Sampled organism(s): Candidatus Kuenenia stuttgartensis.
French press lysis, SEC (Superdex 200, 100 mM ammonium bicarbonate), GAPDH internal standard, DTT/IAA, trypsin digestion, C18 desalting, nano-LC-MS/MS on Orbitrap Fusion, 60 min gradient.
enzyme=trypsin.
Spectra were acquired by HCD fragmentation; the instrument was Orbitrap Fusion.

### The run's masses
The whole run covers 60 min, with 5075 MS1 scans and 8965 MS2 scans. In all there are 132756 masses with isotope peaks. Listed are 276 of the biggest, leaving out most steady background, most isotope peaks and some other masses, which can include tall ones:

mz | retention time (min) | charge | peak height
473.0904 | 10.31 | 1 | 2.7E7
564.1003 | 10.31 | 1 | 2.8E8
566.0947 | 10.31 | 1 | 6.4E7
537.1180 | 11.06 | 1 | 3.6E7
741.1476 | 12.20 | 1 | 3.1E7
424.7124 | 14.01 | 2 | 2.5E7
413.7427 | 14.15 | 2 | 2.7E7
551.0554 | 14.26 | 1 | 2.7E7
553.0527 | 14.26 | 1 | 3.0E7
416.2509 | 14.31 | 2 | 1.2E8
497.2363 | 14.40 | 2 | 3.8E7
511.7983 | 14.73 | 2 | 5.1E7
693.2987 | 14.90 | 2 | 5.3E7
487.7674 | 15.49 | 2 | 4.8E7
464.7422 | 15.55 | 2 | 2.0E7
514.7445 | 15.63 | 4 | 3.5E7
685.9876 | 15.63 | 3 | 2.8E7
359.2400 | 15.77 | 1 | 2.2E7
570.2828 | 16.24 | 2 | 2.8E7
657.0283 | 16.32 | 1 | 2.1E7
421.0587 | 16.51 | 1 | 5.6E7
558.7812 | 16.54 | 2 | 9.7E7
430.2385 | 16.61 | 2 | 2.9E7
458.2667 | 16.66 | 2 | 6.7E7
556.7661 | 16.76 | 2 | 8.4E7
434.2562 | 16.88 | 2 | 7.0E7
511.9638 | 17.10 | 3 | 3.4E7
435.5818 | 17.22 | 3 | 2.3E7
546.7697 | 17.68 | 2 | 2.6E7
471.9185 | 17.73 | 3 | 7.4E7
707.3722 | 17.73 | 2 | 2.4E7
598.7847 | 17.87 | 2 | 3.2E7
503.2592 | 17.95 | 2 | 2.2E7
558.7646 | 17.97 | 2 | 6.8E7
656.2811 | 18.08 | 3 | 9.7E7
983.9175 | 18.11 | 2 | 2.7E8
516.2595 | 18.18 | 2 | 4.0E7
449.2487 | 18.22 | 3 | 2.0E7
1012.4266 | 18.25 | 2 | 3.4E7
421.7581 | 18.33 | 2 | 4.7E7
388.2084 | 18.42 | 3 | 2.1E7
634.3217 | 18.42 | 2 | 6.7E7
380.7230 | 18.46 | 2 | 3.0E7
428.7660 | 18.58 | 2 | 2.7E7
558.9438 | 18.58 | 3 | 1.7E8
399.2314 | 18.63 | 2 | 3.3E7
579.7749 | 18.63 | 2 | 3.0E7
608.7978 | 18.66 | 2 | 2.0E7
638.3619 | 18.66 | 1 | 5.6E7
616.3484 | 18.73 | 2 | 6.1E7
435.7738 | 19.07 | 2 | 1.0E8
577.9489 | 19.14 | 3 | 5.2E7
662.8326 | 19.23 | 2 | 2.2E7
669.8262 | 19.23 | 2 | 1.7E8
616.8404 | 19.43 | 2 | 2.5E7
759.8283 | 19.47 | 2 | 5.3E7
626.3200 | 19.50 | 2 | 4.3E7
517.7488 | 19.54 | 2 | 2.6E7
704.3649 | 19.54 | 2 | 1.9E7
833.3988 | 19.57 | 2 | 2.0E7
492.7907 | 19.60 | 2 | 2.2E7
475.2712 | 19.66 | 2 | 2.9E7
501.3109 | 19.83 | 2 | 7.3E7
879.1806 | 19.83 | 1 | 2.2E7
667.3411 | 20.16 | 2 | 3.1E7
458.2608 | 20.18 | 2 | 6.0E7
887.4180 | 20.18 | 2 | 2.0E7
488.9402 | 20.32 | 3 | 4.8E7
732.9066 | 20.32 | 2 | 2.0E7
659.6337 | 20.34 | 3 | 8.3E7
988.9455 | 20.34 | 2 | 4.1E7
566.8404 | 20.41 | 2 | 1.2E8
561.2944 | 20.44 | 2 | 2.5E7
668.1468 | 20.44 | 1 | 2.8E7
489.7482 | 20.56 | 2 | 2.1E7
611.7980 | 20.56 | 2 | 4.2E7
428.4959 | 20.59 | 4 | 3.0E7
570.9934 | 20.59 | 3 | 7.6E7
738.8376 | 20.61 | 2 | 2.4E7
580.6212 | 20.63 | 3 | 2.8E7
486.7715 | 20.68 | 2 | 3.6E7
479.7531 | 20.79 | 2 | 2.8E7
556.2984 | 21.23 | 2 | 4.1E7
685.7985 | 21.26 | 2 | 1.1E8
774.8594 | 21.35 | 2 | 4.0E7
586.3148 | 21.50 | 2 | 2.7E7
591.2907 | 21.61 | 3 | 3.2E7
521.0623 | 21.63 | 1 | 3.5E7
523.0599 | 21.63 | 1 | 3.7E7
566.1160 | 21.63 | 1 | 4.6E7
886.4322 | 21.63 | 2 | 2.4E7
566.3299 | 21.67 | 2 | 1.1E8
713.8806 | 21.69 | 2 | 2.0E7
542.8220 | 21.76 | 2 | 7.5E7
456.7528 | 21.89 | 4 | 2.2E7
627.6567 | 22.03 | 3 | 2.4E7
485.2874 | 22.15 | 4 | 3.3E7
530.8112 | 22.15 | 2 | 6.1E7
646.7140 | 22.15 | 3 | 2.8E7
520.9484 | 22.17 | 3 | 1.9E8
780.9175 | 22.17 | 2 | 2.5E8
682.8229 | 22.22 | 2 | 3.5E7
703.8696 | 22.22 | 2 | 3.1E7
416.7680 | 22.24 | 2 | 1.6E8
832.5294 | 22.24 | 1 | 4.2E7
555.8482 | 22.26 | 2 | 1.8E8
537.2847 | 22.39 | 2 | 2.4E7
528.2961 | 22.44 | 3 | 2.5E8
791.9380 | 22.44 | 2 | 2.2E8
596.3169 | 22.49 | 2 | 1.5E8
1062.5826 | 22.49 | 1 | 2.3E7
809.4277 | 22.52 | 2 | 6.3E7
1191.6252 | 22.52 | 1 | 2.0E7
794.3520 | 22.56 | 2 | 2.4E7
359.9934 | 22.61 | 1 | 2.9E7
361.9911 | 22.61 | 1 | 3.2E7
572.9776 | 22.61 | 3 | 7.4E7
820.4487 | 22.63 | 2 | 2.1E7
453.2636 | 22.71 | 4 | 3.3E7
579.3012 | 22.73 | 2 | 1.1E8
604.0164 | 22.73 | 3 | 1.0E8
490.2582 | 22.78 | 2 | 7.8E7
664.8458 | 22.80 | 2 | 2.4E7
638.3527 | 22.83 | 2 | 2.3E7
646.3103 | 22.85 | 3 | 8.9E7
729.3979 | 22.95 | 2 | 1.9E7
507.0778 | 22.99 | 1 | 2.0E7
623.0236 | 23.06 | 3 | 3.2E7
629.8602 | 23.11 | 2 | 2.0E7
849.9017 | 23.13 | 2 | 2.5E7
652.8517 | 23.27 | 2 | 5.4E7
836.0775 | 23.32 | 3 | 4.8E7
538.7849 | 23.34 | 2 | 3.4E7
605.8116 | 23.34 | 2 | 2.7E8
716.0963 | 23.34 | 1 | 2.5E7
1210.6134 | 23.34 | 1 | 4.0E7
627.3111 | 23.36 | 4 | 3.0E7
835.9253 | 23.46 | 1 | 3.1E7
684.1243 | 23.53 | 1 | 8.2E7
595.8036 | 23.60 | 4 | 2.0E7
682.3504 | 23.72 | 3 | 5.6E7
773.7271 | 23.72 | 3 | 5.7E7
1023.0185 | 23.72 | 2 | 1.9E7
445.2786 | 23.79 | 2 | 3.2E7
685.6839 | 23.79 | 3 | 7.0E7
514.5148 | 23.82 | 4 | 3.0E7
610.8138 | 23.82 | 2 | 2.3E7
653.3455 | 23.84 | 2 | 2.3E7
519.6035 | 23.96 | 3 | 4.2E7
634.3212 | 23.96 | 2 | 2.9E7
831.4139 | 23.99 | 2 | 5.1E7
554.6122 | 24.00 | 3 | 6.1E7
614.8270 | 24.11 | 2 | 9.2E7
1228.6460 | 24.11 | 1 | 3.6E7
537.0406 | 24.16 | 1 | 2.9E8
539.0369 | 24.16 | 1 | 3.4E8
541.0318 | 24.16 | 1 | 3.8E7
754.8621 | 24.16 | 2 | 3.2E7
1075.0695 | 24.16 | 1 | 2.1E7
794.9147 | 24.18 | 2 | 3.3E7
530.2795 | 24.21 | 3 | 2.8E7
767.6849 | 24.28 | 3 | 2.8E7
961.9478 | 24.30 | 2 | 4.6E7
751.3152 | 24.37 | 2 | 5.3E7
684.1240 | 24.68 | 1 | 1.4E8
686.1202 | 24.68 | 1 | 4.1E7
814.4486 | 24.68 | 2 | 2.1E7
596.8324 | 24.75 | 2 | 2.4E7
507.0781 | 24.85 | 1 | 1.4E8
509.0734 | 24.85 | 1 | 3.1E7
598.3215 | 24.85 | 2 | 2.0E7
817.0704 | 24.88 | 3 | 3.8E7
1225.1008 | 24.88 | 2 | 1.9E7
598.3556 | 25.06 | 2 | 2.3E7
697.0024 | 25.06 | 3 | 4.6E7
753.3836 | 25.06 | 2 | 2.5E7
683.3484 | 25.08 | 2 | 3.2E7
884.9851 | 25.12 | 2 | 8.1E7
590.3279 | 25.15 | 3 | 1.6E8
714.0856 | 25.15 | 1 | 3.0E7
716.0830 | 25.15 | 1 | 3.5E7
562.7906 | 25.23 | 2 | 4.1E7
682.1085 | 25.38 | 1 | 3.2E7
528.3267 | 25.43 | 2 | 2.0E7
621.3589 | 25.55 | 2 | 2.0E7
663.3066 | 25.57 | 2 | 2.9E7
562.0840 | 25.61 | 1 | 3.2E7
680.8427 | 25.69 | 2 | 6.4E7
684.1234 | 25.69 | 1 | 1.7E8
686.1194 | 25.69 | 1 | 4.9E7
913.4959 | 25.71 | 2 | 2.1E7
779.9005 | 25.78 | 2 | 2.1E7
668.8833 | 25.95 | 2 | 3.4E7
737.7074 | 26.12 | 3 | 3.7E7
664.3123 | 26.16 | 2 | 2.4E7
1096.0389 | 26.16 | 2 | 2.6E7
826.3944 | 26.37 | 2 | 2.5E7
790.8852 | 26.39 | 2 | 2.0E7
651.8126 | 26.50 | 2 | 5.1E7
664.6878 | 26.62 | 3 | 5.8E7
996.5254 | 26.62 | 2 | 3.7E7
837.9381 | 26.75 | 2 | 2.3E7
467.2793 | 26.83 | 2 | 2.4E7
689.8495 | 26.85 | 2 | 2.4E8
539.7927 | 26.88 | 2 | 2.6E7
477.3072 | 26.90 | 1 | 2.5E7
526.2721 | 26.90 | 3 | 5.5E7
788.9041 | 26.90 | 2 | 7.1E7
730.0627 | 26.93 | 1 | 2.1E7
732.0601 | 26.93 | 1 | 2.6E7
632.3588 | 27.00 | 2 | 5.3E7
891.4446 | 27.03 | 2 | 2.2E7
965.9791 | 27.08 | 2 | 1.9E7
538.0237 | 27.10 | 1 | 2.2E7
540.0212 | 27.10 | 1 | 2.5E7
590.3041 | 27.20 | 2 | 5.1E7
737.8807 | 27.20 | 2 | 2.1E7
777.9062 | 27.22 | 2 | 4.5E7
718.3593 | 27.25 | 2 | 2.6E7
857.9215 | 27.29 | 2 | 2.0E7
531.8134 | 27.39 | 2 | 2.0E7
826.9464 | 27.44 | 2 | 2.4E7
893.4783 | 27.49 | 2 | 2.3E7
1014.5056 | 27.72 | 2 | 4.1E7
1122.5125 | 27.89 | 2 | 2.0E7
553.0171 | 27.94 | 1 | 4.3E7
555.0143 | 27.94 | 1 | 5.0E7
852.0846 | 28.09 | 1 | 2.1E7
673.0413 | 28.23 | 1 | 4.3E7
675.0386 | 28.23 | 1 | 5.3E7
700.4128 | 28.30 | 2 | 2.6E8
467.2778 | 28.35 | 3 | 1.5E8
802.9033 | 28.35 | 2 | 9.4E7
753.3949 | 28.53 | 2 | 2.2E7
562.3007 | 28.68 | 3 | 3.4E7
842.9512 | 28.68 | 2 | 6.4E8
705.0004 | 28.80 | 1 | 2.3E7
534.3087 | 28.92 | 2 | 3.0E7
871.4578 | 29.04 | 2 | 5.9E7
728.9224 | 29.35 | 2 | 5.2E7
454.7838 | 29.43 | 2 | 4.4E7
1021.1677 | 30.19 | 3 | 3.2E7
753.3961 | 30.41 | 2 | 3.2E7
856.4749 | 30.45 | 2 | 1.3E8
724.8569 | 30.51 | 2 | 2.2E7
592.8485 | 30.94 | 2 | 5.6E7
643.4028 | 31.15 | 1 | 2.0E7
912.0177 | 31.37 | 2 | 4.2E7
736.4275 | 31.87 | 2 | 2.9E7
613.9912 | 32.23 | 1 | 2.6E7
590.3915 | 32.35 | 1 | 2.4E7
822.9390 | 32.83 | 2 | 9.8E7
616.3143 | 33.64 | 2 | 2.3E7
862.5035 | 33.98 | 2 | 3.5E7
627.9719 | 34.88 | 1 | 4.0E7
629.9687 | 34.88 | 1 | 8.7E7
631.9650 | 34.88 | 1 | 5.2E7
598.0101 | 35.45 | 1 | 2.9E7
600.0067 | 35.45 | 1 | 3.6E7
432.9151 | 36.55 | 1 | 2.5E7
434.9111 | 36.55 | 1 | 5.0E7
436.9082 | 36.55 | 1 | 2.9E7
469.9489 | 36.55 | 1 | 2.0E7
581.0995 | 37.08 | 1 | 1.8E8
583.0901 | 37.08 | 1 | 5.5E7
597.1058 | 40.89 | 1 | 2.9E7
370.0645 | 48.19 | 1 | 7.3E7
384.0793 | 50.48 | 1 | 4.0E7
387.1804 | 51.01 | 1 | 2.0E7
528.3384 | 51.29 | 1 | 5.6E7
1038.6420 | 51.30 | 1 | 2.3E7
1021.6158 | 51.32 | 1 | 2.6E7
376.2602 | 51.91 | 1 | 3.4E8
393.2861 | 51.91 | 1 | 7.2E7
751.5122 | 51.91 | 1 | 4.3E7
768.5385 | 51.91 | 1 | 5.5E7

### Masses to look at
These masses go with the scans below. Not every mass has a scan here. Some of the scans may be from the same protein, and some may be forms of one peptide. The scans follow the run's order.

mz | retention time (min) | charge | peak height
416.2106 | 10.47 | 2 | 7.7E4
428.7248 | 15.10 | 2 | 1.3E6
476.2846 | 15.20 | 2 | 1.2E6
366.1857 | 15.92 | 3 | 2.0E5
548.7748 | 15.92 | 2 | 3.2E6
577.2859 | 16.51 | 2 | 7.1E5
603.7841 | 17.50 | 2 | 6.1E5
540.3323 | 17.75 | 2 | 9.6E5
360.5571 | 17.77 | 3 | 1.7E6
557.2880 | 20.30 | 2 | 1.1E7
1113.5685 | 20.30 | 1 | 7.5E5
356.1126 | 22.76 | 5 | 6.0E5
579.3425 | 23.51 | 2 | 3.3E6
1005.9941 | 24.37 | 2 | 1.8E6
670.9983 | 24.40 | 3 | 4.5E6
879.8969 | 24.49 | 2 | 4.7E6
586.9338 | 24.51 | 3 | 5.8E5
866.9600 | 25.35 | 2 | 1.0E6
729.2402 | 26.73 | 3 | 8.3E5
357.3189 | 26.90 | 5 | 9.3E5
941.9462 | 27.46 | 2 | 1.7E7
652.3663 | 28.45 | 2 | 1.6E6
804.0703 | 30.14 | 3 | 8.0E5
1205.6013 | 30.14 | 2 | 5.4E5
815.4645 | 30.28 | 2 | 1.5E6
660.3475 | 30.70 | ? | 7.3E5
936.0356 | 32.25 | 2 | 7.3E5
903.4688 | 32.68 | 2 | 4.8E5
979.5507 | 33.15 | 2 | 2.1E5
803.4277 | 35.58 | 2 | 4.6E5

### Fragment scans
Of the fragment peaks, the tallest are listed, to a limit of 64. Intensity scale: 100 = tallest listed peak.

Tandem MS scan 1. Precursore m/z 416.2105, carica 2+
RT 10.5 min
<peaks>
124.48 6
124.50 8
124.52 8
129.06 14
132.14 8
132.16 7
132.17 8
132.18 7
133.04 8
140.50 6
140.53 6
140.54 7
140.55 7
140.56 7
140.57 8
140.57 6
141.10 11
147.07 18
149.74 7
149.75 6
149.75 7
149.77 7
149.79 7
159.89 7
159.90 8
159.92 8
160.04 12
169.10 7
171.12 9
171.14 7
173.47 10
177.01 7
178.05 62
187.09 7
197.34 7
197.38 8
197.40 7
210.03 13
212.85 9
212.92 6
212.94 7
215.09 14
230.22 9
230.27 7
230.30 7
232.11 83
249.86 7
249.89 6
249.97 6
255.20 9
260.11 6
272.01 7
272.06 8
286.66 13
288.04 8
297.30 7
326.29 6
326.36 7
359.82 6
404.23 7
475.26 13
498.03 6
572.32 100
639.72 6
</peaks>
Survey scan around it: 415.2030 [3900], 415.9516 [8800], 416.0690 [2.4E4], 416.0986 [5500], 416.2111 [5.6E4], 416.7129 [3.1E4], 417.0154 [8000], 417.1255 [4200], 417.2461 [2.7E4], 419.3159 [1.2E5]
Peak annotations: 404.23 -> y3 +QTR, 475.26 -> y4 +A, 572.32 -> y5 +P, 286.66 -> y5++, 260.11 -> b2 +C(cam)V, 133.04 -> a1, 232.11 -> a2
Leading candidate: C(cam)VPAQTR (prob. 0.80)

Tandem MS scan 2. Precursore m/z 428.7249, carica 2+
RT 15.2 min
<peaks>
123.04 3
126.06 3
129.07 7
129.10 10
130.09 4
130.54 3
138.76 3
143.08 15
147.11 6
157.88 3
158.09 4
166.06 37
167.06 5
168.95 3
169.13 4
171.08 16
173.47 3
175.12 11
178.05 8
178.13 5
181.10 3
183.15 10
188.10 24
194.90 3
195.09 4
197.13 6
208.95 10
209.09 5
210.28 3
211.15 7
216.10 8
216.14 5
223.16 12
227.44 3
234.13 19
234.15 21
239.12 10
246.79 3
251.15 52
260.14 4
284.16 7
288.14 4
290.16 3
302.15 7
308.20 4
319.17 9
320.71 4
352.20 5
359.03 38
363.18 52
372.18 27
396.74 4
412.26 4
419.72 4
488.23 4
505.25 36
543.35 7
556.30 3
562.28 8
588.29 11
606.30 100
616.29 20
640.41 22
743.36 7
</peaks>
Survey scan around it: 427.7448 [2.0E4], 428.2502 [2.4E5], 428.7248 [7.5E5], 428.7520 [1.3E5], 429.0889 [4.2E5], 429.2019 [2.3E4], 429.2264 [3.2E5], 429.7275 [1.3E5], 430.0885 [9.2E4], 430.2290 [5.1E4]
Peak annotations: 175.12 -> y1 +R, 319.17 -> y3 +GS, 505.25 -> y4 +W, 606.30 -> y5 +T, 743.36 -> y6 +H, 372.18 -> y6++, 251.15 -> b2 +IH, 352.20 -> b3 +T, 158.09 -> y1-NH3, 302.15 -> y3-NH3, 488.23 -> y4-NH3, 588.29 -> y5-H2O, 363.18 -> y6-H2O++, 223.16 -> a2, 419.72 -> precursor-H2O++, 239.12 -> int HT, 260.14 -> int TW-CO, 288.14 -> int TW
Leading candidate: IHTWGSR (prob. 0.98)

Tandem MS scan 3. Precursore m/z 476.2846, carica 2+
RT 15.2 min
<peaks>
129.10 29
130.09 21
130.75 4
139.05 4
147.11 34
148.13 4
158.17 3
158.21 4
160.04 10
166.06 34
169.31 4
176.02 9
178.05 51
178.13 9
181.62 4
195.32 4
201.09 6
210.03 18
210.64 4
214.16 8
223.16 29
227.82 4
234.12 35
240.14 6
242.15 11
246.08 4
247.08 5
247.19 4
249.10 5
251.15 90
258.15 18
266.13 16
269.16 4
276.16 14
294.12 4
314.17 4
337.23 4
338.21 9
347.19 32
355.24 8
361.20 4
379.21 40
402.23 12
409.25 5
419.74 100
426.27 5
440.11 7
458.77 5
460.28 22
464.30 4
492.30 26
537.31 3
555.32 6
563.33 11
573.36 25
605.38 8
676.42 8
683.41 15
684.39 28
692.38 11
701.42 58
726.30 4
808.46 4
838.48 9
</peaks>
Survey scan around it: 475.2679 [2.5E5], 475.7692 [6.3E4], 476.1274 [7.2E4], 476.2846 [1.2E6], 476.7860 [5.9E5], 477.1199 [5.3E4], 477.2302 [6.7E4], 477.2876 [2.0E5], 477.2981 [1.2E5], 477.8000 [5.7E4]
Peak annotations: 147.11 -> y1 +K, 276.16 -> y2 +E, 347.19 -> y3 +A, 460.28 -> y4 +I, 573.36 -> y5 +I, 701.42 -> y6 +Q, 838.48 -> y7 +H, 419.74 -> y7++, 251.15 -> b2 +LH, 379.21 -> b3 +Q, 492.30 -> b4 +I, 605.38 -> b5 +I, 676.42 -> b6 +A, 129.10 -> y1-H2O, 130.09 -> y1-NH3, 258.15 -> y2-H2O, 683.41 -> y6-H2O, 684.39 -> y6-NH3, 361.20 -> b3-H2O, 223.16 -> a2, 464.30 -> a4, 201.09 -> int AE, 214.16 -> int QI-CO, 242.15 -> int QI, 266.13 -> int HQ, 314.17 -> int IAE, 355.24 -> int QII, 426.27 -> int QIIA
Leading candidate: LHQIIAEK (prob. 0.99)

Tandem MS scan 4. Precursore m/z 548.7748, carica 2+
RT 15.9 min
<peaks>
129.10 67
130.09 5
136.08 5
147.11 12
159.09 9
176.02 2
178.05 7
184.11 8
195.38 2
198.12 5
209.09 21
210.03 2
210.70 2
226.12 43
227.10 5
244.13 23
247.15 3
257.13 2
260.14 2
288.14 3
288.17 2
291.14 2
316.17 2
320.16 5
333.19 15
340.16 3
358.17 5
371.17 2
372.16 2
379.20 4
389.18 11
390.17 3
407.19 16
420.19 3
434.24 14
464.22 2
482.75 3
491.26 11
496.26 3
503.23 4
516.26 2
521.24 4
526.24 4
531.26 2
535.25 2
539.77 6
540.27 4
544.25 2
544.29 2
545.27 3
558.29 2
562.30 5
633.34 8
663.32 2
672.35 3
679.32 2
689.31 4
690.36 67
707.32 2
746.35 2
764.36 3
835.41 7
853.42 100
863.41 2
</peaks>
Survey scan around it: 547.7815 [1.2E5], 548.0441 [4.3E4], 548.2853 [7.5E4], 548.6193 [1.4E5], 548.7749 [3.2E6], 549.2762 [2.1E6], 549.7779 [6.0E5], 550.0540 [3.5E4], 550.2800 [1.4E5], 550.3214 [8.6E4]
Peak annotations: 147.11 -> y1 +K, 333.19 -> y2 +W, 434.24 -> y3 +T, 562.30 -> y4 +Q, 633.34 -> y5 +A, 690.36 -> y6 +G, 853.42 -> y7 +Y, 491.26 -> y8++ +K, 244.13 -> b2 +DK, 407.19 -> b3 +Y, 464.22 -> b4 +G, 535.25 -> b5 +A, 663.32 -> b6 +Q, 764.36 -> b7 +T, 129.10 -> y1-H2O, 130.09 -> y1-NH3, 316.17 -> y2-NH3, 544.29 -> y4-H2O, 545.27 -> y4-NH3, 672.35 -> y6-H2O, 835.41 -> y7-H2O, 482.75 -> y8-NH3++, 226.12 -> b2-H2O, 227.10 -> b2-NH3, 389.18 -> b3-H2O, 390.17 -> b3-NH3, 746.35 -> b7-H2O, 379.20 -> a3, 539.77 -> precursor-H2O++, 540.27 -> precursor-NH3++, 257.13 -> int GAQ, 260.14 -> int TW-CO, 288.14 -> int TW, 358.17 -> int GAQT, 420.19 -> int YGAQ, 136.08 -> immonium Y, 159.09 -> immonium W
Leading candidate: DKYGAQTWK (prob. 0.99)

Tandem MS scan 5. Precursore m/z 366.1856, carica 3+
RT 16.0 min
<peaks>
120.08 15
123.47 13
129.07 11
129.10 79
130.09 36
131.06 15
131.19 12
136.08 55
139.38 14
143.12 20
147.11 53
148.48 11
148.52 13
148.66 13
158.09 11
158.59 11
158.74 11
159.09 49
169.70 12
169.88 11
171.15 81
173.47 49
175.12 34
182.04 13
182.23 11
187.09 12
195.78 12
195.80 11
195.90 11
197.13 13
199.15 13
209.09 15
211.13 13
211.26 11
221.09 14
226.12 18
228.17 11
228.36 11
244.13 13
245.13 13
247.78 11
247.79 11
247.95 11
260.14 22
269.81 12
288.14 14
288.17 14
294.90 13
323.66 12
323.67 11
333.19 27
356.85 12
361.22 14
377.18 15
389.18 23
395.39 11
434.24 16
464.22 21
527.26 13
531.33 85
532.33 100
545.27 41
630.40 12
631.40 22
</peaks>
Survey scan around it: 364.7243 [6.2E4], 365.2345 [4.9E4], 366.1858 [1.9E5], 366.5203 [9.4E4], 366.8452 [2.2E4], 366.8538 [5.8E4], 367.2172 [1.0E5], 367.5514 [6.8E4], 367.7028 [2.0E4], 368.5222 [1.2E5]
The same neutral mass as scan 4, at another charge and at about the same time. Shared peaks include that scan's b2, b4, y1, y2 and y3.
Peak annotations: 147.11 -> y1 +K, 333.19 -> y2 +W, 434.24 -> y3 +T, 244.13 -> b2 +DK, 464.22 -> b4 +YG, 129.10 -> y1-H2O, 130.09 -> y1-NH3, 158.59 -> y2-NH3++, 545.27 -> y4-NH3, 226.12 -> b2-H2O, 389.18 -> b3-H2O, 136.08 -> immonium Y, 159.09 -> immonium W
Leading candidate: DKYGAQTWK (prob. 0.99)

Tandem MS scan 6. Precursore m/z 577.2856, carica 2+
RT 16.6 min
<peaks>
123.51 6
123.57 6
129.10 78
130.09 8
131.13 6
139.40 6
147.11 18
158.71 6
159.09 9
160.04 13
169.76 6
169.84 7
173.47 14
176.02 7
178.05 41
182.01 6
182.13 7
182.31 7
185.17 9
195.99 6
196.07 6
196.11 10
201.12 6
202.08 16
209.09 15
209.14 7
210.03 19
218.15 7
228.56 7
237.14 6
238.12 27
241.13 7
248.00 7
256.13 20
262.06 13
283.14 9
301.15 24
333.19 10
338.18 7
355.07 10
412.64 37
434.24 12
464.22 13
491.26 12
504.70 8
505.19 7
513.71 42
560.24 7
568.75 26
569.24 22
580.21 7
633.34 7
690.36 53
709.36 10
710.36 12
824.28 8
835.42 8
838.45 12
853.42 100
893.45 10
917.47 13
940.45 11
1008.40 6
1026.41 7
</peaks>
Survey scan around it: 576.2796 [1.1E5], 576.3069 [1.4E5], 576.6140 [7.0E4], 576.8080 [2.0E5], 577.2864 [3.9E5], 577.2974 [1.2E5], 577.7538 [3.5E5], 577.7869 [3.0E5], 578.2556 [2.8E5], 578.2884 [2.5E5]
Compared with scan 4, the neutral mass is about 57.02 Da heavier. The peaks in common include that scan's y1, y2, y3, y5, y6, y7 and y8++. Shifted by that mass: that scan's b2 to 301.15, b3 to 464.22.
Peak annotations: 147.11 -> y1 +K, 333.19 -> y2 +W, 434.24 -> y3 +T, 633.34 -> y5 +AQ, 690.36 -> y6 +G, 853.42 -> y7 +Y, 491.26 -> y8++ +K, 301.15 -> b2 +(cam)-DK, 464.22 -> b3 +Y, 129.10 -> y1-H2O, 130.09 -> y1-NH3, 835.42 -> y7-H2O, 283.14 -> b2-H2O, 159.09 -> immonium W
Leading candidate: (cam)-DKYGAQTWK (prob. 0.85)

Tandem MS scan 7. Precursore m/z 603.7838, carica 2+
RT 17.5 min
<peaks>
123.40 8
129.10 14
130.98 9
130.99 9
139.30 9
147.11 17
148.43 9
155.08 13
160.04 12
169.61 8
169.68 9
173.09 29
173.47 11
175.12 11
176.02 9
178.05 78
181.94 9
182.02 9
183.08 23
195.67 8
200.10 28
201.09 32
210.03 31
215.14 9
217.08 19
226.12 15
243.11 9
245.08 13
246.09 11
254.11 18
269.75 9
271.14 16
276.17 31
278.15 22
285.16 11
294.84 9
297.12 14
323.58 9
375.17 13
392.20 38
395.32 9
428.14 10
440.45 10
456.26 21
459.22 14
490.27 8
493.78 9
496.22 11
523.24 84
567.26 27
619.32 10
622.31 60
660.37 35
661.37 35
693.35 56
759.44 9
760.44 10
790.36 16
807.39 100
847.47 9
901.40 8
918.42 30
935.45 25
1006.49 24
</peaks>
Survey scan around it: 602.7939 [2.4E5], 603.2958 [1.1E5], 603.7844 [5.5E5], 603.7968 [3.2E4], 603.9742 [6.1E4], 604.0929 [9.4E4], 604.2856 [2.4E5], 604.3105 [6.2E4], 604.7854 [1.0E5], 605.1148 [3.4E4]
Peak annotations: 147.11 -> y1 +K, 278.15 -> y2 +M, 392.20 -> y3 +N, 523.24 -> y4 +M, 622.31 -> y5 +V, 693.35 -> y6 +A, 807.39 -> y7 +N, 935.45 -> y8 +Q, 1006.49 -> y9 +A, 201.09 -> b2 +EA, 129.10 -> y1-H2O, 375.17 -> y3-NH3, 790.36 -> y7-NH3, 918.42 -> y8-NH3, 183.08 -> b2-H2O, 254.11 -> b3-H2O, 496.22 -> b5-H2O, 567.26 -> b6-H2O, 173.09 -> a2, 200.10 -> int AQ, 243.11 -> int QN, 246.09 -> int MN, 271.14 -> int AAQ, 285.16 -> int NAV
Leading candidate: EAAQNAVMNMK (prob. 0.99)

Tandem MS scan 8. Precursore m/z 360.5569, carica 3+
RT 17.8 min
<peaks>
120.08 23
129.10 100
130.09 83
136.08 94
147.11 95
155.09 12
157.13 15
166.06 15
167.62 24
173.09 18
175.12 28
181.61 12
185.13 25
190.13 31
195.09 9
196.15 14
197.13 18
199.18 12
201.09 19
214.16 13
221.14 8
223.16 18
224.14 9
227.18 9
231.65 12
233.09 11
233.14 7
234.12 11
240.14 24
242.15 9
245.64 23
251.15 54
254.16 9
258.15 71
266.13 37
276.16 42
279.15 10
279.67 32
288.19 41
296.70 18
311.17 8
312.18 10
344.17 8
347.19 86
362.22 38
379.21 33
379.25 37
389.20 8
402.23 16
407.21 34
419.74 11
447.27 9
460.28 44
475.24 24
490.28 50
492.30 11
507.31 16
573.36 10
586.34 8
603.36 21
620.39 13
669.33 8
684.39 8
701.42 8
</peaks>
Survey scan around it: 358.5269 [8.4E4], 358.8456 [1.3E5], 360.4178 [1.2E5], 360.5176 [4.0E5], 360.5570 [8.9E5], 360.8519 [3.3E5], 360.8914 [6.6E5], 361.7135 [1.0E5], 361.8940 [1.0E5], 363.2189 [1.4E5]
Compared with scan 3, the neutral mass is about 128.09 Da heavier. The peaks in common include scan 3's y1, y2, y3, y4, y5, y6 and y7++. Moved by the same mass: scan 3's b2 to 379.25 (b3 here), b3 to 507.31 (b4 here), b4 to 620.39 (b5 here).
Peak annotations: 147.11 -> y1 +K, 276.16 -> y2 +E, 347.19 -> y3 +A, 460.28 -> y4 +I, 573.36 -> y5 +I, 701.42 -> y6 +Q, 419.74 -> y7++ +H, 379.25 -> b3 +KLH, 190.13 -> b3++, 507.31 -> b4 +Q, 254.16 -> b4++, 620.39 -> b5 +I, 129.10 -> y1-H2O, 130.09 -> y1-NH3, 258.15 -> y2-H2O, 684.39 -> y6-NH3, 362.22 -> b3-NH3, 181.61 -> b3-NH3++, 490.28 -> b4-NH3, 245.64 -> b4-NH3++, 603.36 -> b5-NH3, 157.13 -> int IA-CO, 173.09 -> int AE-CO, 185.13 -> int IA, 199.18 -> int II-CO, 201.09 -> int AE, 214.16 -> int QI-CO, 223.16 -> int LH-CO, 227.18 -> int II, 242.15 -> int QI, 251.15 -> int LH, 266.13 -> int HQ, 379.21 -> int LHQ, 492.30 -> int LHQI
Leading candidate: KLHQIIAEK (prob. 0.99)

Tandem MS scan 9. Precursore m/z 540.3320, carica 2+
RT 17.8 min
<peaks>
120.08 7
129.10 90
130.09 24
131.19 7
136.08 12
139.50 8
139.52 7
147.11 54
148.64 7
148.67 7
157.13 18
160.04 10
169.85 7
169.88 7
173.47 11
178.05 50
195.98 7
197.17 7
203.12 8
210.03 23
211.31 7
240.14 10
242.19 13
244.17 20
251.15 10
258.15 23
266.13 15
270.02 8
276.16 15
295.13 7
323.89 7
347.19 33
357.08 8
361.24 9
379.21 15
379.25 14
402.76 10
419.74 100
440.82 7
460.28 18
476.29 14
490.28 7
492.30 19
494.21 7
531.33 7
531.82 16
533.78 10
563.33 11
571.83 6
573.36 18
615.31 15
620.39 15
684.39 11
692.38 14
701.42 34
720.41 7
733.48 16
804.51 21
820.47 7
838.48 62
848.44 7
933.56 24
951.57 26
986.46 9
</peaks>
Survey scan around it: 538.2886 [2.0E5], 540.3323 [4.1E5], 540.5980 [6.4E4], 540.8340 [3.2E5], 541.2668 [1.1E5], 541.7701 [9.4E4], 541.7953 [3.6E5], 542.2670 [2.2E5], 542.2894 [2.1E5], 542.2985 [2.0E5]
The same neutral mass as scan 8, in a different charge state and at about the same time. Shared peaks include that scan's b5, y1, y2, y3, y4, y5, y6 and y7++.
Peak annotations: 147.11 -> y1 +K, 276.16 -> y2 +E, 347.19 -> y3 +A, 460.28 -> y4 +I, 573.36 -> y5 +I, 701.42 -> y6 +Q, 838.48 -> y7 +H, 419.74 -> y7++, 951.57 -> y8 +L, 476.29 -> y8++, 242.19 -> b2 +KL, 379.25 -> b3 +H, 620.39 -> b5 +QI, 733.48 -> b6 +I, 804.51 -> b7 +A, 402.76 -> b7++, 933.56 -> b8 +E, 129.10 -> y1-H2O, 130.09 -> y1-NH3, 258.15 -> y2-H2O, 684.39 -> y6-NH3, 820.47 -> y7-H2O, 361.24 -> b3-H2O, 490.28 -> b4-NH3, 531.33 -> precursor-H2O++, 531.82 -> precursor-NH3++, 251.15 -> int LH, 266.13 -> int HQ, 379.21 -> int LHQ, 492.30 -> int LHQI
Leading candidate: KLHQIIAEK (prob. 0.99)

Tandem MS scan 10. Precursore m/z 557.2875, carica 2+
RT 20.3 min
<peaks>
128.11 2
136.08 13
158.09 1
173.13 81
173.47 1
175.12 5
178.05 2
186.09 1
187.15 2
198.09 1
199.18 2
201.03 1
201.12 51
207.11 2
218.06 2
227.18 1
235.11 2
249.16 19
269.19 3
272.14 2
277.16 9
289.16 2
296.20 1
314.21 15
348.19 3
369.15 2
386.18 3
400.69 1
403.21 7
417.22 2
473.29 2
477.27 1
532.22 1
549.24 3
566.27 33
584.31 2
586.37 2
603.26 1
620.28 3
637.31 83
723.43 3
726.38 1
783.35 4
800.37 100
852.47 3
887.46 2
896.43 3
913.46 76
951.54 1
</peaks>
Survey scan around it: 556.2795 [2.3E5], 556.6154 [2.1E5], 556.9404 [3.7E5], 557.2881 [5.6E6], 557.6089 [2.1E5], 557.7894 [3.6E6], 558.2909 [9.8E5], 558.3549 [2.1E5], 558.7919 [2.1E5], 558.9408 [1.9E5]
Peak annotations: 175.12 -> y1 +R, 289.16 -> y2 +N, 403.21 -> y3 +N, 566.27 -> y4 +Y, 637.31 -> y5 +A, 800.37 -> y6 +Y, 400.69 -> y6++, 913.46 -> y7 +L, 201.12 -> b2 +SI, 314.21 -> b3 +L, 477.27 -> b4 +Y, 158.09 -> y1-NH3, 272.14 -> y2-NH3, 386.18 -> y3-NH3, 549.24 -> y4-NH3, 620.28 -> y5-NH3, 783.35 -> y6-NH3, 896.43 -> y7-NH3, 296.20 -> b3-H2O, 173.13 -> a2, 199.18 -> int IL-CO, 207.11 -> int YA-CO, 227.18 -> int IL, 235.11 -> int YA, 249.16 -> int LY-CO, 277.16 -> int LY, 348.19 -> int LYA, 136.08 -> immonium Y
Leading candidate: SILYAYNNR (prob. 0.99)

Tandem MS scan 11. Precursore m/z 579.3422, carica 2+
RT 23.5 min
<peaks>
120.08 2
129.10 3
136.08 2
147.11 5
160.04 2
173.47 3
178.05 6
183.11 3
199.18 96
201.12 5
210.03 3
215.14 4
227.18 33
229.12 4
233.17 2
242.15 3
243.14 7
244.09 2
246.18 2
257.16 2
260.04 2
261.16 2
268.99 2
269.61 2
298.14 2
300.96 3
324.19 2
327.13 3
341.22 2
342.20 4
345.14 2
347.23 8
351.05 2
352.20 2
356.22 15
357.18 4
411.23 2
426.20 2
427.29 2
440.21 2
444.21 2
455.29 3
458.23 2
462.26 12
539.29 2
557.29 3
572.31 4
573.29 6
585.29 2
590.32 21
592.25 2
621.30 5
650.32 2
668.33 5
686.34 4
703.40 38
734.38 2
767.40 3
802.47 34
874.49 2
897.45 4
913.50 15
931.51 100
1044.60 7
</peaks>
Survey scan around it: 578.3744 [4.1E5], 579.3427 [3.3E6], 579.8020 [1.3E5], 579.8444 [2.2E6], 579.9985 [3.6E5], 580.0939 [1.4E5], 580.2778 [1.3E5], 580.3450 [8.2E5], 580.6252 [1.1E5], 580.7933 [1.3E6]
Peak annotations: 147.11 -> y1 +K, 590.32 -> y5, 703.40 -> y6 +I, 352.20 -> y6++, 802.47 -> y7 +V, 931.51 -> y8 +E, 1044.60 -> y9 +I, 227.18 -> b2 +LI, 356.22 -> b3 +E, 455.29 -> b4 +V, 129.10 -> y1-H2O, 572.31 -> y5-H2O, 573.29 -> y5-NH3, 913.50 -> y8-H2O, 199.18 -> a2, 427.29 -> a4, 201.12 -> int EV-CO, 215.14 -> int IE-CO, 229.12 -> int EV, 243.14 -> int IE, 324.19 -> int IEV-H2O, 342.20 -> int IEV, 444.21 -> int AKED
Leading candidate: LIEVIAKEDK (prob. 0.45) or LIEIVAKEDK (prob. 0.30)

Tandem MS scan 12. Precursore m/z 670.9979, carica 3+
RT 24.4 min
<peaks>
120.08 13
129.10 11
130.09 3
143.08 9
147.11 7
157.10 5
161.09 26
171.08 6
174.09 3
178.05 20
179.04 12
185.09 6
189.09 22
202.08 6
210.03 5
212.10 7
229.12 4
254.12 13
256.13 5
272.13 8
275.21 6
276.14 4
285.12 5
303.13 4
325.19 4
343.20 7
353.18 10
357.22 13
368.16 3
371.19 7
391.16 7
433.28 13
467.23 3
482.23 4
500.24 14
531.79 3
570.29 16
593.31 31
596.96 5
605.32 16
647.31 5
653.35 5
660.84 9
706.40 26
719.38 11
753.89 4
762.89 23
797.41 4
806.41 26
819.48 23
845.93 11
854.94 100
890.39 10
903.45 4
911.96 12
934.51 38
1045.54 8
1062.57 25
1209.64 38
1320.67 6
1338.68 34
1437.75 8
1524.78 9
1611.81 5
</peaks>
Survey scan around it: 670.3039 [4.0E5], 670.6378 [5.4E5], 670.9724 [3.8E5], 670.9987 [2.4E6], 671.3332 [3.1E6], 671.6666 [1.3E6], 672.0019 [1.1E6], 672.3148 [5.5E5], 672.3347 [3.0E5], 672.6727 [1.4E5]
Peak annotations: 147.11 -> y1 +K, 275.21 -> y2 +K, 433.28 -> y4 +GT, 593.31 -> y5 +C(cam), 706.40 -> y6 +L, 819.48 -> y7 +L, 934.51 -> y8 +D, 1062.57 -> y9 +Q, 531.79 -> y9++, 1209.64 -> y10 +F, 605.32 -> y10++, 1338.68 -> y11 +E, 1437.75 -> y12 +V, 719.38 -> y12++, 1524.78 -> y13 +S, 762.89 -> y13++, 1611.81 -> y14 +S, 806.41 -> y14++, 854.94 -> y15++ +P, 570.29 -> y15+++, 911.96 -> y16++ +N, 189.09 -> b2 +TS, 303.13 -> b3 +N, 129.10 -> y1-H2O, 130.09 -> y1-NH3, 1045.54 -> y9-NH3, 1320.67 -> y11-H2O, 660.84 -> y11-H2O++, 753.89 -> y13-H2O++, 797.41 -> y14-H2O++, 845.93 -> y15-H2O++, 903.45 -> y16-NH3++, 171.08 -> b2-H2O, 285.12 -> b3-H2O, 161.09 -> a2, 157.10 -> int PS-CO, 174.09 -> int SN-CO, 185.09 -> int PS, 202.08 -> int SN, 212.10 -> int NP, 229.12 -> int VE, 254.12 -> int PSS-H2O, 272.13 -> int PSS, 276.14 -> int FQ, 371.19 -> int PSSV, 391.16 -> int FQD, 500.24 -> int PSSVE, 647.31 -> int PSSVEF, 120.08 -> immonium F
Leading candidate: TSNPSSVEFQDLLC(cam)GTKK (prob. 0.99)

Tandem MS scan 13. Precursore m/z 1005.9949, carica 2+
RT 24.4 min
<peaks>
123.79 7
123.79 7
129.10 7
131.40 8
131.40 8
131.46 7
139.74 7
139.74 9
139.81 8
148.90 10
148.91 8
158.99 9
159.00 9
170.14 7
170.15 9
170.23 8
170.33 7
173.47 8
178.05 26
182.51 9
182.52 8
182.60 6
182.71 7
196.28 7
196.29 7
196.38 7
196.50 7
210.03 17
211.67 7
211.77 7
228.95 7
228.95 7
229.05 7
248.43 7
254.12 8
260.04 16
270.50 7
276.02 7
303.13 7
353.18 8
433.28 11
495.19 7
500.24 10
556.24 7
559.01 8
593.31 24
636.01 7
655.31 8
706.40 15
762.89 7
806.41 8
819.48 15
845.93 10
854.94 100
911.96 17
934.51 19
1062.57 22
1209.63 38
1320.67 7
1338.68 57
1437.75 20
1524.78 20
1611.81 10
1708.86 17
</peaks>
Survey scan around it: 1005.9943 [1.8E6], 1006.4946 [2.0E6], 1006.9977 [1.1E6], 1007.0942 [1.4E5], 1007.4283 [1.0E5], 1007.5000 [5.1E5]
The same neutral mass as scan 12, in a different charge state and at about the same time. Shared peaks include that scan's y11, y12, y13, y13++, y14, y14++, y15++ and y16++.
Peak annotations: 433.28 -> y4, 593.31 -> y5 +C(cam), 706.40 -> y6 +L, 819.48 -> y7 +L, 934.51 -> y8 +D, 1062.57 -> y9 +Q, 1209.63 -> y10 +F, 1338.68 -> y11 +E, 1437.75 -> y12 +V, 1524.78 -> y13 +S, 762.89 -> y13++, 1611.81 -> y14 +S, 806.41 -> y14++, 1708.86 -> y15 +P, 854.94 -> y15++, 911.96 -> y16++ +N, 303.13 -> b3 +TSN, 129.10 -> y1-H2O, 1320.67 -> y11-H2O, 845.93 -> y15-H2O++, 556.24 -> b6-H2O, 655.31 -> b7-H2O, 500.24 -> int PSSVE
Leading candidate: TSNPSSVEFQDLLC(cam)GTKK (prob. 0.99)

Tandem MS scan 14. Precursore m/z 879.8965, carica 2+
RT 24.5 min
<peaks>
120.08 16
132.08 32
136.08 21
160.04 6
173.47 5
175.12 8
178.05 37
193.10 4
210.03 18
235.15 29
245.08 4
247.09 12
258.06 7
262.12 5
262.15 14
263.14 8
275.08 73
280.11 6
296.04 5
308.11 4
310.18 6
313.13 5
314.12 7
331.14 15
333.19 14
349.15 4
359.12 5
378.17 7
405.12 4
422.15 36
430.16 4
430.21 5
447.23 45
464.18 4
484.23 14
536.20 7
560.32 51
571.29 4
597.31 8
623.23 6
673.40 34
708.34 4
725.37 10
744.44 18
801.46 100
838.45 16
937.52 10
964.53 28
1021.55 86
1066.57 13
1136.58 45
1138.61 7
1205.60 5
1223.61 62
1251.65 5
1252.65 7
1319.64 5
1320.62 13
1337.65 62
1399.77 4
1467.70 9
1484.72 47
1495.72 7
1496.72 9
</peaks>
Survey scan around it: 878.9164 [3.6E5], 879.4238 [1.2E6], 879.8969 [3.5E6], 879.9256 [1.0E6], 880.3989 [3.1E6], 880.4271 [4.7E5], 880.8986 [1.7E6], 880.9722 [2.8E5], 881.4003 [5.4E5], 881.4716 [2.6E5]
Peak annotations: 175.12 -> y1 +R, 262.15 -> y2 +S, 333.19 -> y3 +A, 447.23 -> y4 +N, 560.32 -> y5 +I, 673.40 -> y6 +I, 744.44 -> y7 +A, 801.46 -> y8 +G, 964.53 -> y9 +Y, 1021.55 -> y10 +G, 1136.58 -> y11 +D, 1223.61 -> y12 +S, 1337.65 -> y13 +N, 1484.72 -> y14 +F, 275.08 -> b2 +NC(cam), 422.15 -> b3 +F, 536.20 -> b4 +N, 623.23 -> b5 +S, 430.21 -> y4-NH3, 1205.60 -> y12-H2O, 1319.64 -> y13-H2O, 1320.62 -> y13-NH3, 1467.70 -> y14-NH3, 258.06 -> b2-NH3, 405.12 -> b3-NH3, 247.09 -> a2, 262.12 -> int FN, 280.11 -> int C(cam)F-CO, 308.11 -> int C(cam)F, 331.14 -> int FNS-H2O, 349.15 -> int FNS, 464.18 -> int FNSD, 120.08 -> immonium F, 136.08 -> immonium Y
Leading candidate: NC(cam)FNSDGYGAIINASR (prob. 0.99)

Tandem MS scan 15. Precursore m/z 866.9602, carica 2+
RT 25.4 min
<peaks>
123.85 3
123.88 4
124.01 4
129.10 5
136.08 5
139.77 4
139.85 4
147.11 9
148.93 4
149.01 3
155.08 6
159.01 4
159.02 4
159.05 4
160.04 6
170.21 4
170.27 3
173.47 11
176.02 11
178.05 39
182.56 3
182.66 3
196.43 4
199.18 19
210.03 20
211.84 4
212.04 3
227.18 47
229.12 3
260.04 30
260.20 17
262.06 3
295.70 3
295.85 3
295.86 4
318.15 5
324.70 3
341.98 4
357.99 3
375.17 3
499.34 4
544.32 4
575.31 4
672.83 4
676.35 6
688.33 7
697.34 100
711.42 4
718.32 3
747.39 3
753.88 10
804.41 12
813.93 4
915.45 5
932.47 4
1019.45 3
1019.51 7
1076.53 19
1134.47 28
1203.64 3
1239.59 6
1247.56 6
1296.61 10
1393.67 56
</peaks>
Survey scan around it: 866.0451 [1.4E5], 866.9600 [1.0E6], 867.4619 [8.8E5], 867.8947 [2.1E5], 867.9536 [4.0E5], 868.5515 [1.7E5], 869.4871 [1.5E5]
Peak annotations: 147.11 -> y1 +K, 260.20 -> y2 +I, 575.31 -> y5 +AED, 676.35 -> y6 +T, 747.39 -> y7 +A, 804.41 -> y8 +G, 932.47 -> y9 +Q, 1019.51 -> y10 +S, 1076.53 -> y11 +G, 1239.59 -> y12 +Y, 1296.61 -> y13 +G, 1393.67 -> y14 +P, 697.34 -> y14++, 753.88 -> y15++ +I, 227.18 -> b2 +LL, 129.10 -> y1-H2O, 915.45 -> y9-NH3, 688.33 -> y14-H2O++, 199.18 -> a2, 155.08 -> int PG, 318.15 -> int PGY, 375.17 -> int PGYG, 136.08 -> immonium Y
Leading candidate: LLIPGYGSQGATAEDIK (prob. 0.99)

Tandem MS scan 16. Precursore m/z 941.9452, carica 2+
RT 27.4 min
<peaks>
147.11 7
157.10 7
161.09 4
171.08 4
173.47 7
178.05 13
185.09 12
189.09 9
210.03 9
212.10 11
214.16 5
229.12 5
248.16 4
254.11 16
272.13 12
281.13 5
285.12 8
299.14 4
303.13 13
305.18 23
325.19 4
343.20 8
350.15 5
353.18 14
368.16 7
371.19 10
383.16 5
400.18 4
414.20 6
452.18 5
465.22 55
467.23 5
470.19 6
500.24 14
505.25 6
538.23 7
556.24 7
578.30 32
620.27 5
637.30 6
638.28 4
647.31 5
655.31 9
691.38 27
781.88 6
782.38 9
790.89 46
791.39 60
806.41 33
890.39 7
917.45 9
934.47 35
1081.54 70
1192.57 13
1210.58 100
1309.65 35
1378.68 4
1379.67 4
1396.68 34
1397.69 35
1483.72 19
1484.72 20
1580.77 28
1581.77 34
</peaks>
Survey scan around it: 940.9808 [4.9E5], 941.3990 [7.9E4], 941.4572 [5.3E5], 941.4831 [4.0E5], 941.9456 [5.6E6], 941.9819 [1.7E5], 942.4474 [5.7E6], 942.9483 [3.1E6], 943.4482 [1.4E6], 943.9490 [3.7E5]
Against scan 12, this peptide measures about 128.10 Da lighter. Shared peaks include that scan's b2, b3 and y1. Shifted by that mass: that scan's y4 to 305.18 (y3 here), y5 to 465.22 (y4 here), y6 to 578.30 (y5 here), y7 to 691.38 (y6 here), y8 to 806.41 (y7 here).
Peak annotations: 147.11 -> y1 +K, 248.16 -> y2 +T, 305.18 -> y3 +G, 465.22 -> y4 +C(cam), 578.30 -> y5 +L, 691.38 -> y6 +L, 806.41 -> y7 +D, 934.47 -> y8 +Q, 1081.54 -> y9 +F, 1210.58 -> y10 +E, 1309.65 -> y11 +V, 1396.68 -> y12 +S, 1483.72 -> y13 +S, 1580.77 -> y14 +P, 790.89 -> y14++, 189.09 -> b2 +TS, 303.13 -> b3 +N, 400.18 -> b4 +P, 917.45 -> y8-NH3, 1192.57 -> y10-H2O, 1378.68 -> y12-H2O, 781.88 -> y14-H2O++, 171.08 -> b2-H2O, 285.12 -> b3-H2O, 383.16 -> b4-NH3, 470.19 -> b5-NH3, 556.24 -> b6-H2O, 655.31 -> b7-H2O, 161.09 -> a2, 157.10 -> int PS-CO, 185.09 -> int PS, 212.10 -> int NP, 229.12 -> int VE, 254.11 -> int PSS-H2O, 272.13 -> int PSS, 281.13 -> int SNP-H2O, 299.14 -> int SNP, 371.19 -> int PSSV, 500.24 -> int PSSVE, 647.31 -> int PSSVEF, 782.38 -> y14-H2O++ isotope, 791.39 -> y14++ isotope, 1379.67 -> y12-H2O isotope, 1397.69 -> y12 isotope, 1484.72 -> y13 isotope, 1581.77 -> y14 isotope
Leading candidate: TSNPSSVEFQDLLC(cam)GTK (prob. 0.99)

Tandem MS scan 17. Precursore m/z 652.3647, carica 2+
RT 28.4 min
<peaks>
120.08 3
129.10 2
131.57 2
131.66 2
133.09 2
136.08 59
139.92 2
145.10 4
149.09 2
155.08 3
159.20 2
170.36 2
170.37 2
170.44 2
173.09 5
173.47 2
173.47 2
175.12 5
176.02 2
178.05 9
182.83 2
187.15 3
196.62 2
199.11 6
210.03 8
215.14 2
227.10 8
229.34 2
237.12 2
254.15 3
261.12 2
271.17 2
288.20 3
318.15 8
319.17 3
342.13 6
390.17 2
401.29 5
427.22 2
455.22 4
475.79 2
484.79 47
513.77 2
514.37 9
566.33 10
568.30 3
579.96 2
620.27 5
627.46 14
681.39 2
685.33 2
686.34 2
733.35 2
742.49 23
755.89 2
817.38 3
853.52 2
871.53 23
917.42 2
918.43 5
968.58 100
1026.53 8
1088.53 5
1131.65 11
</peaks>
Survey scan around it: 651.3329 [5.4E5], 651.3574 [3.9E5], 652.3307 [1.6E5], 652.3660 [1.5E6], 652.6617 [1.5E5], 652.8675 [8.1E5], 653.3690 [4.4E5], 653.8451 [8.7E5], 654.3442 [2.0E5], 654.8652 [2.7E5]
Peak annotations: 175.12 -> y1 +R, 288.20 -> y2 +L, 401.29 -> y3 +I, 514.37 -> y4 +L, 627.46 -> y5 +I, 742.49 -> y6 +D, 871.53 -> y7 +E, 968.58 -> y8 +P, 484.79 -> y8++, 1131.65 -> y9 +Y, 566.33 -> y9++, 173.09 -> b2 +AT, 853.52 -> y7-H2O, 475.79 -> y8-H2O++, 155.08 -> b2-H2O, 318.15 -> b3-H2O, 145.10 -> a2, 199.11 -> int PE-CO, 227.10 -> int PE, 261.12 -> int YP, 342.13 -> int PED, 390.17 -> int YPE, 455.22 -> int PEDI, 568.30 -> int PEDIL, 681.39 -> int PEDILI, 136.08 -> immonium Y
Leading candidate: ATYPEDILILR (prob. 0.99)

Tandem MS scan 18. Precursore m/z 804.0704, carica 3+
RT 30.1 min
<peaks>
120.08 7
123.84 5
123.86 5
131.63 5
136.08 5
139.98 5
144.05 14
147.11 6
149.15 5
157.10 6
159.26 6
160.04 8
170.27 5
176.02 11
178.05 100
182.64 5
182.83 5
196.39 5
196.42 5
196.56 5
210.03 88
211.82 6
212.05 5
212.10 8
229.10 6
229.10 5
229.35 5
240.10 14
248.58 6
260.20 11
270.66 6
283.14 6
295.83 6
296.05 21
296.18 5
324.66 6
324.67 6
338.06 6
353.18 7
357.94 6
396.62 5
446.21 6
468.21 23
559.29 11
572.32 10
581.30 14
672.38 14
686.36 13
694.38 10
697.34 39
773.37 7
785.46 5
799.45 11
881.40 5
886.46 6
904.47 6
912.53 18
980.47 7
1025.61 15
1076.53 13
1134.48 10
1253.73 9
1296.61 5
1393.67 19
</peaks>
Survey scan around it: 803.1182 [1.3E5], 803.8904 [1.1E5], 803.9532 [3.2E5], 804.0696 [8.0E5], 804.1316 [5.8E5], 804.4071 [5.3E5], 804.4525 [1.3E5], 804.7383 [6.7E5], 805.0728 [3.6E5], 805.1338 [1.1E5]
Compared with scan 15, the neutral mass is about 677.28 Da heavier. Shared peaks include that scan's y1, y2, y11, y13, y14 and y14++. Shifted by that mass: that scan's b2 to 904.47 (b8 here).
Peak annotations: 147.11 -> y1 +K, 260.20 -> y2 +I, 1076.53 -> y11, 1296.61 -> y13 +GY, 1393.67 -> y14 +P, 697.34 -> y14++, 904.47 -> b8, 773.37 -> b7-H2O, 886.46 -> b8-H2O, 136.08 -> immonium Y
Leading candidate: TMPNAYLLIPGYGSQGATAEDIK (prob. 0.90)

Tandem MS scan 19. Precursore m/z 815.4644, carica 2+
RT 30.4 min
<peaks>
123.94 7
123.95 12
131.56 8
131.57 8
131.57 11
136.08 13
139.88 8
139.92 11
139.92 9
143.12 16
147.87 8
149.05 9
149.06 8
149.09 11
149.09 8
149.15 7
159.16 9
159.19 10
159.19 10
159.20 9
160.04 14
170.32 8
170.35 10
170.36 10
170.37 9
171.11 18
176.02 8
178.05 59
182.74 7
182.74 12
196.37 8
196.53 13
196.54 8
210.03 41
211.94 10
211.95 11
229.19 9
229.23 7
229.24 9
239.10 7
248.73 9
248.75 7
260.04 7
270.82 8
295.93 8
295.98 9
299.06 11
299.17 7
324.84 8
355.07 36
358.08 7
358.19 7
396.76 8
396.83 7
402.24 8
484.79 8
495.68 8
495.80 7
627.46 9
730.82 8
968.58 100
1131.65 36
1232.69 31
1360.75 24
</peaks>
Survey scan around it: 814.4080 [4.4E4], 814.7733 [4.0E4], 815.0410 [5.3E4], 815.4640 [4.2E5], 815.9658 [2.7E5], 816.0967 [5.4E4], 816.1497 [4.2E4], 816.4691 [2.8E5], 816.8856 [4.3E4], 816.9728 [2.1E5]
Relative to scan 17, this peptide measures about 326.20 Da heavier. Shared peaks include that scan's y5, y8, y8++ and y9.
Peak annotations: 627.46 -> y5, 968.58 -> y8 +PED, 484.79 -> y8++, 1131.65 -> y9 +Y, 1232.69 -> y10 +T, 1360.75 -> y12 +GA, 171.11 -> b2 +AV, 143.12 -> a2, 136.08 -> immonium Y
Leading candidate: AVVGATYPEDILILR (prob. 0.90)

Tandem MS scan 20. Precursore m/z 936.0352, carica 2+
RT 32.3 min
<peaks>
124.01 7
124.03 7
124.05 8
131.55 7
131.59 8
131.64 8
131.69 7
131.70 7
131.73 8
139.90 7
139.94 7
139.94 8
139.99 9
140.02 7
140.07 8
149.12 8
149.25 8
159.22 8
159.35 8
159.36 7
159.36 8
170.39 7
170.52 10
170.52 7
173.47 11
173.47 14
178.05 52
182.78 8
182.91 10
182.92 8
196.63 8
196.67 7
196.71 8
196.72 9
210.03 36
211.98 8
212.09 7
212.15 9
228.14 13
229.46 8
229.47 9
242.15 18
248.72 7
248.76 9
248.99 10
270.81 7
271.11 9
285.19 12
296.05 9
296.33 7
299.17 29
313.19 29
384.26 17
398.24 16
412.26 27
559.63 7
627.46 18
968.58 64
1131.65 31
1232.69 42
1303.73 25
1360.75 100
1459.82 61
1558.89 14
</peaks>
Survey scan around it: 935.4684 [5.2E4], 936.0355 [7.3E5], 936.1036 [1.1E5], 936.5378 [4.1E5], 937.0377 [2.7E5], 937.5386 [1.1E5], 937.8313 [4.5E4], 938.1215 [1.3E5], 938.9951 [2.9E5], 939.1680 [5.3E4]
Relative to scan 19, this peptide measures about 241.14 Da heavier. Shared peaks include scan 19's y5, y8, y9, y10 and y12. Shifted by that mass: that scan's b2 to 412.26 (b5 here).
Peak annotations: 627.46 -> y5, 968.58 -> y8 +PED, 1131.65 -> y9 +Y, 1232.69 -> y10 +T, 1303.73 -> y11 +A, 1360.75 -> y12 +G, 1459.82 -> y13 +V, 1558.89 -> y14 +V, 242.15 -> b3 +AIG, 313.19 -> b4 +A, 412.26 -> b5 +V, 384.26 -> y3-NH3, 285.19 -> a4, 228.14 -> int GAV
Leading candidate: AIGAVVGATYPEDILILR (prob. 0.99)

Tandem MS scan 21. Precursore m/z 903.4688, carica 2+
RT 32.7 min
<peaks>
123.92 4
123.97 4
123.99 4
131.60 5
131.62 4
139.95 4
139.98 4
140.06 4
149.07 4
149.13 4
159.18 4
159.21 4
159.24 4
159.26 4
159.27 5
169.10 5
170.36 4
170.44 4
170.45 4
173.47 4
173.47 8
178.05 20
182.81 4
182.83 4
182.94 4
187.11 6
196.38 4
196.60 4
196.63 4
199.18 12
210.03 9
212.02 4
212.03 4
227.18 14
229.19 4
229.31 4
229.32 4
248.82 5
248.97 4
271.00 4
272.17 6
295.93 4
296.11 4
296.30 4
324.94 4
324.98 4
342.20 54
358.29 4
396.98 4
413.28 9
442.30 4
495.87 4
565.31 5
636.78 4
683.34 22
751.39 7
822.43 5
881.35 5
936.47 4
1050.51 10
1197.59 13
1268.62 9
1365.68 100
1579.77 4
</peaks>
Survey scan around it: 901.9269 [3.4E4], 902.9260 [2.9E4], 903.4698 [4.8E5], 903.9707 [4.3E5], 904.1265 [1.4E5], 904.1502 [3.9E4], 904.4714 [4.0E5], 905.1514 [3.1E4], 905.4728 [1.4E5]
Peak annotations: 565.31 -> y4, 751.39 -> y5 +W, 822.43 -> y6 +A, 936.47 -> y7 +N, 1050.51 -> y8 +N, 1197.59 -> y9 +F, 1268.62 -> y10 +A, 1365.68 -> y11 +P, 683.34 -> y11++, 1579.77 -> y13 +DV, 227.18 -> b2 +IL, 342.20 -> b3 +D, 199.18 -> a2, 169.10 -> int PA
Leading candidate: ILDVPAFNNAWNIYR (prob. 0.99)

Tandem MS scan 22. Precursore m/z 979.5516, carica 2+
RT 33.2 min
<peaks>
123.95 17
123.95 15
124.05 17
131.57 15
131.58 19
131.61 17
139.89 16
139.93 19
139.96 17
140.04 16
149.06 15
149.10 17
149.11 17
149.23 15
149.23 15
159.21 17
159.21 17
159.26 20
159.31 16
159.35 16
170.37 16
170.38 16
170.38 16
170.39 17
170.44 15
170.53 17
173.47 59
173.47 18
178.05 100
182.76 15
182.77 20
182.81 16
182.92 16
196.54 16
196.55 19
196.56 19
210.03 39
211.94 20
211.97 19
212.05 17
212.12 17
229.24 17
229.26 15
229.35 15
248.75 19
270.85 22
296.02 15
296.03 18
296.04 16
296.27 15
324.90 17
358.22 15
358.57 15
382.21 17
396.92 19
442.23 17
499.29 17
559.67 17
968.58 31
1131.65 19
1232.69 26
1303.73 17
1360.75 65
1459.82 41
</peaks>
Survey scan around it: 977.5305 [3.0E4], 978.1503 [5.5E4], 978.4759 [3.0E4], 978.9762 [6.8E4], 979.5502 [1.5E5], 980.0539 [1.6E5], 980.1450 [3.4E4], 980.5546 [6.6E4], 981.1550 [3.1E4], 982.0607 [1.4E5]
Against scan 20, the neutral mass is about 87.03 Da heavier. Recurring here: scan 20's y8, y9, y10, y11, y12 and y13. Moved by the same mass: scan 20's b5 to 499.29 (b6 here).
Peak annotations: 968.58 -> y8, 1131.65 -> y9 +Y, 1232.69 -> y10 +T, 1303.73 -> y11 +A, 1360.75 -> y12 +G, 1459.82 -> y13 +V, 499.29 -> b6, 382.21 -> b5-H2O
Leading candidate: SAIGAVVGATYPEDILILR (prob. 0.90)

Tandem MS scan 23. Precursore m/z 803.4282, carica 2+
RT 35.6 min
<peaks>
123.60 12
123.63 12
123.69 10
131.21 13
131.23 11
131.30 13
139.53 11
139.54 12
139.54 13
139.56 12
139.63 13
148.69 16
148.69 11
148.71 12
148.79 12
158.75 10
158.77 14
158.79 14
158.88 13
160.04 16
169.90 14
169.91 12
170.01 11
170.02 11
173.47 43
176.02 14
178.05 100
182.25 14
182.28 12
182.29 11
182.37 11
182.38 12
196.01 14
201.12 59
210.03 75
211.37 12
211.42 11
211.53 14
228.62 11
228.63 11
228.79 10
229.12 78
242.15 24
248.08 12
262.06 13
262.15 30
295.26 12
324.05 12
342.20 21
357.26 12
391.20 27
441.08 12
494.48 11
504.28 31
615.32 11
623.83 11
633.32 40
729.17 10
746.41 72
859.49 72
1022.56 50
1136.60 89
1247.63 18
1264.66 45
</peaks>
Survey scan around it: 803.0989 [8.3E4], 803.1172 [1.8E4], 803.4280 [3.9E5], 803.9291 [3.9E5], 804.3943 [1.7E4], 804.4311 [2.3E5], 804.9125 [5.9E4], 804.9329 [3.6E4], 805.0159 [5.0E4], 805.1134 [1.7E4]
Peak annotations: 262.15 -> y2 +SR, 391.20 -> y3 +E, 504.28 -> y4 +I, 633.32 -> y5 +E, 746.41 -> y6 +L, 859.49 -> y7 +L, 1022.56 -> y8 +Y, 1136.60 -> y9 +N, 1264.66 -> y10 +Q, 229.12 -> b2 +DL, 342.20 -> b3 +L, 615.32 -> y5-H2O, 1247.63 -> y10-NH3, 623.83 -> y10-H2O++, 201.12 -> a2, 242.15 -> int LQ
Leading candidate: DLLQNYLLEIESR (prob. 0.99)

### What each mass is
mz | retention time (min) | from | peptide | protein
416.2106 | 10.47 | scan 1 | C(cam)VPAQTR (uncertain) | pyrF, if the peptide is right
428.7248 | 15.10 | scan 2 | IHTWGSR | pyrF
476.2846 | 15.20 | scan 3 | LHQIIAEK | pyrF
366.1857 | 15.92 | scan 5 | DKYGAQTWK | pyrF
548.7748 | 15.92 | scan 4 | DKYGAQTWK | pyrF
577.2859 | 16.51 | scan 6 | (cam)-DKYGAQTWK | pyrF
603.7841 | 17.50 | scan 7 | EAAQNAVMNMK | pyrF
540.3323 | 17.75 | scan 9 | KLHQIIAEK | pyrF
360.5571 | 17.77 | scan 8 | KLHQIIAEK | pyrF
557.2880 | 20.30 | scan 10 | SILYAYNNR | pyrF
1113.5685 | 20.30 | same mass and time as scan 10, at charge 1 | SILYAYNNR | pyrF
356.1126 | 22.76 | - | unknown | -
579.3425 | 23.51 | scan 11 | LIEVIAKEDK (only a guess) | -
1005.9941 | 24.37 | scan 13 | TSNPSSVEFQDLLC(cam)GTKK | pyrF
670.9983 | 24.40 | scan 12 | TSNPSSVEFQDLLC(cam)GTKK | pyrF
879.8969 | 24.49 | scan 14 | NC(cam)FNSDGYGAIINASR | pyrF
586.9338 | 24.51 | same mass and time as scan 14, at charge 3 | NC(cam)FNSDGYGAIINASR | pyrF
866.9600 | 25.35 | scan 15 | LLIPGYGSQGATAEDIK | pyrF
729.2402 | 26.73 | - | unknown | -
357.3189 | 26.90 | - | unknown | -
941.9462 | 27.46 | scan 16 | TSNPSSVEFQDLLC(cam)GTK | pyrF
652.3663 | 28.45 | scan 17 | ATYPEDILILR | pyrF
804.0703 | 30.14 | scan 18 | TMPNAYLLIPGYGSQGATAEDIK | pyrF
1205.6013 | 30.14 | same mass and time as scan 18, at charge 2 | TMPNAYLLIPGYGSQGATAEDIK | pyrF
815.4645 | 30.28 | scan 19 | AVVGATYPEDILILR | pyrF
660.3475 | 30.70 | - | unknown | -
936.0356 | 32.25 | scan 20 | AIGAVVGATYPEDILILR | pyrF
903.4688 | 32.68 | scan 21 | ILDVPAFNNAWNIYR | Globin-sensor domain-containing protein (Q1PXZ5)
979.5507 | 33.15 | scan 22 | SAIGAVVGATYPEDILILR | pyrF
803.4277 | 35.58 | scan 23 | DLLQNYLLEIESR | rpoN

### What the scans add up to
- Scans 2, 3, 4, 5, 6, 7, 8, 9, 10, 12, 13, 14, 15, 16, 17, 18, 19, 20 and 22: 15 peptides of Orotidine 5'-phosphate decarboxylase (pyrF, Q1Q1G1, Kuenenia stuttgartiensis). These scans cover residues 180-212, 220-238, 240-287 and 291-310 of its 322 residues. Scan 1 may belong here too.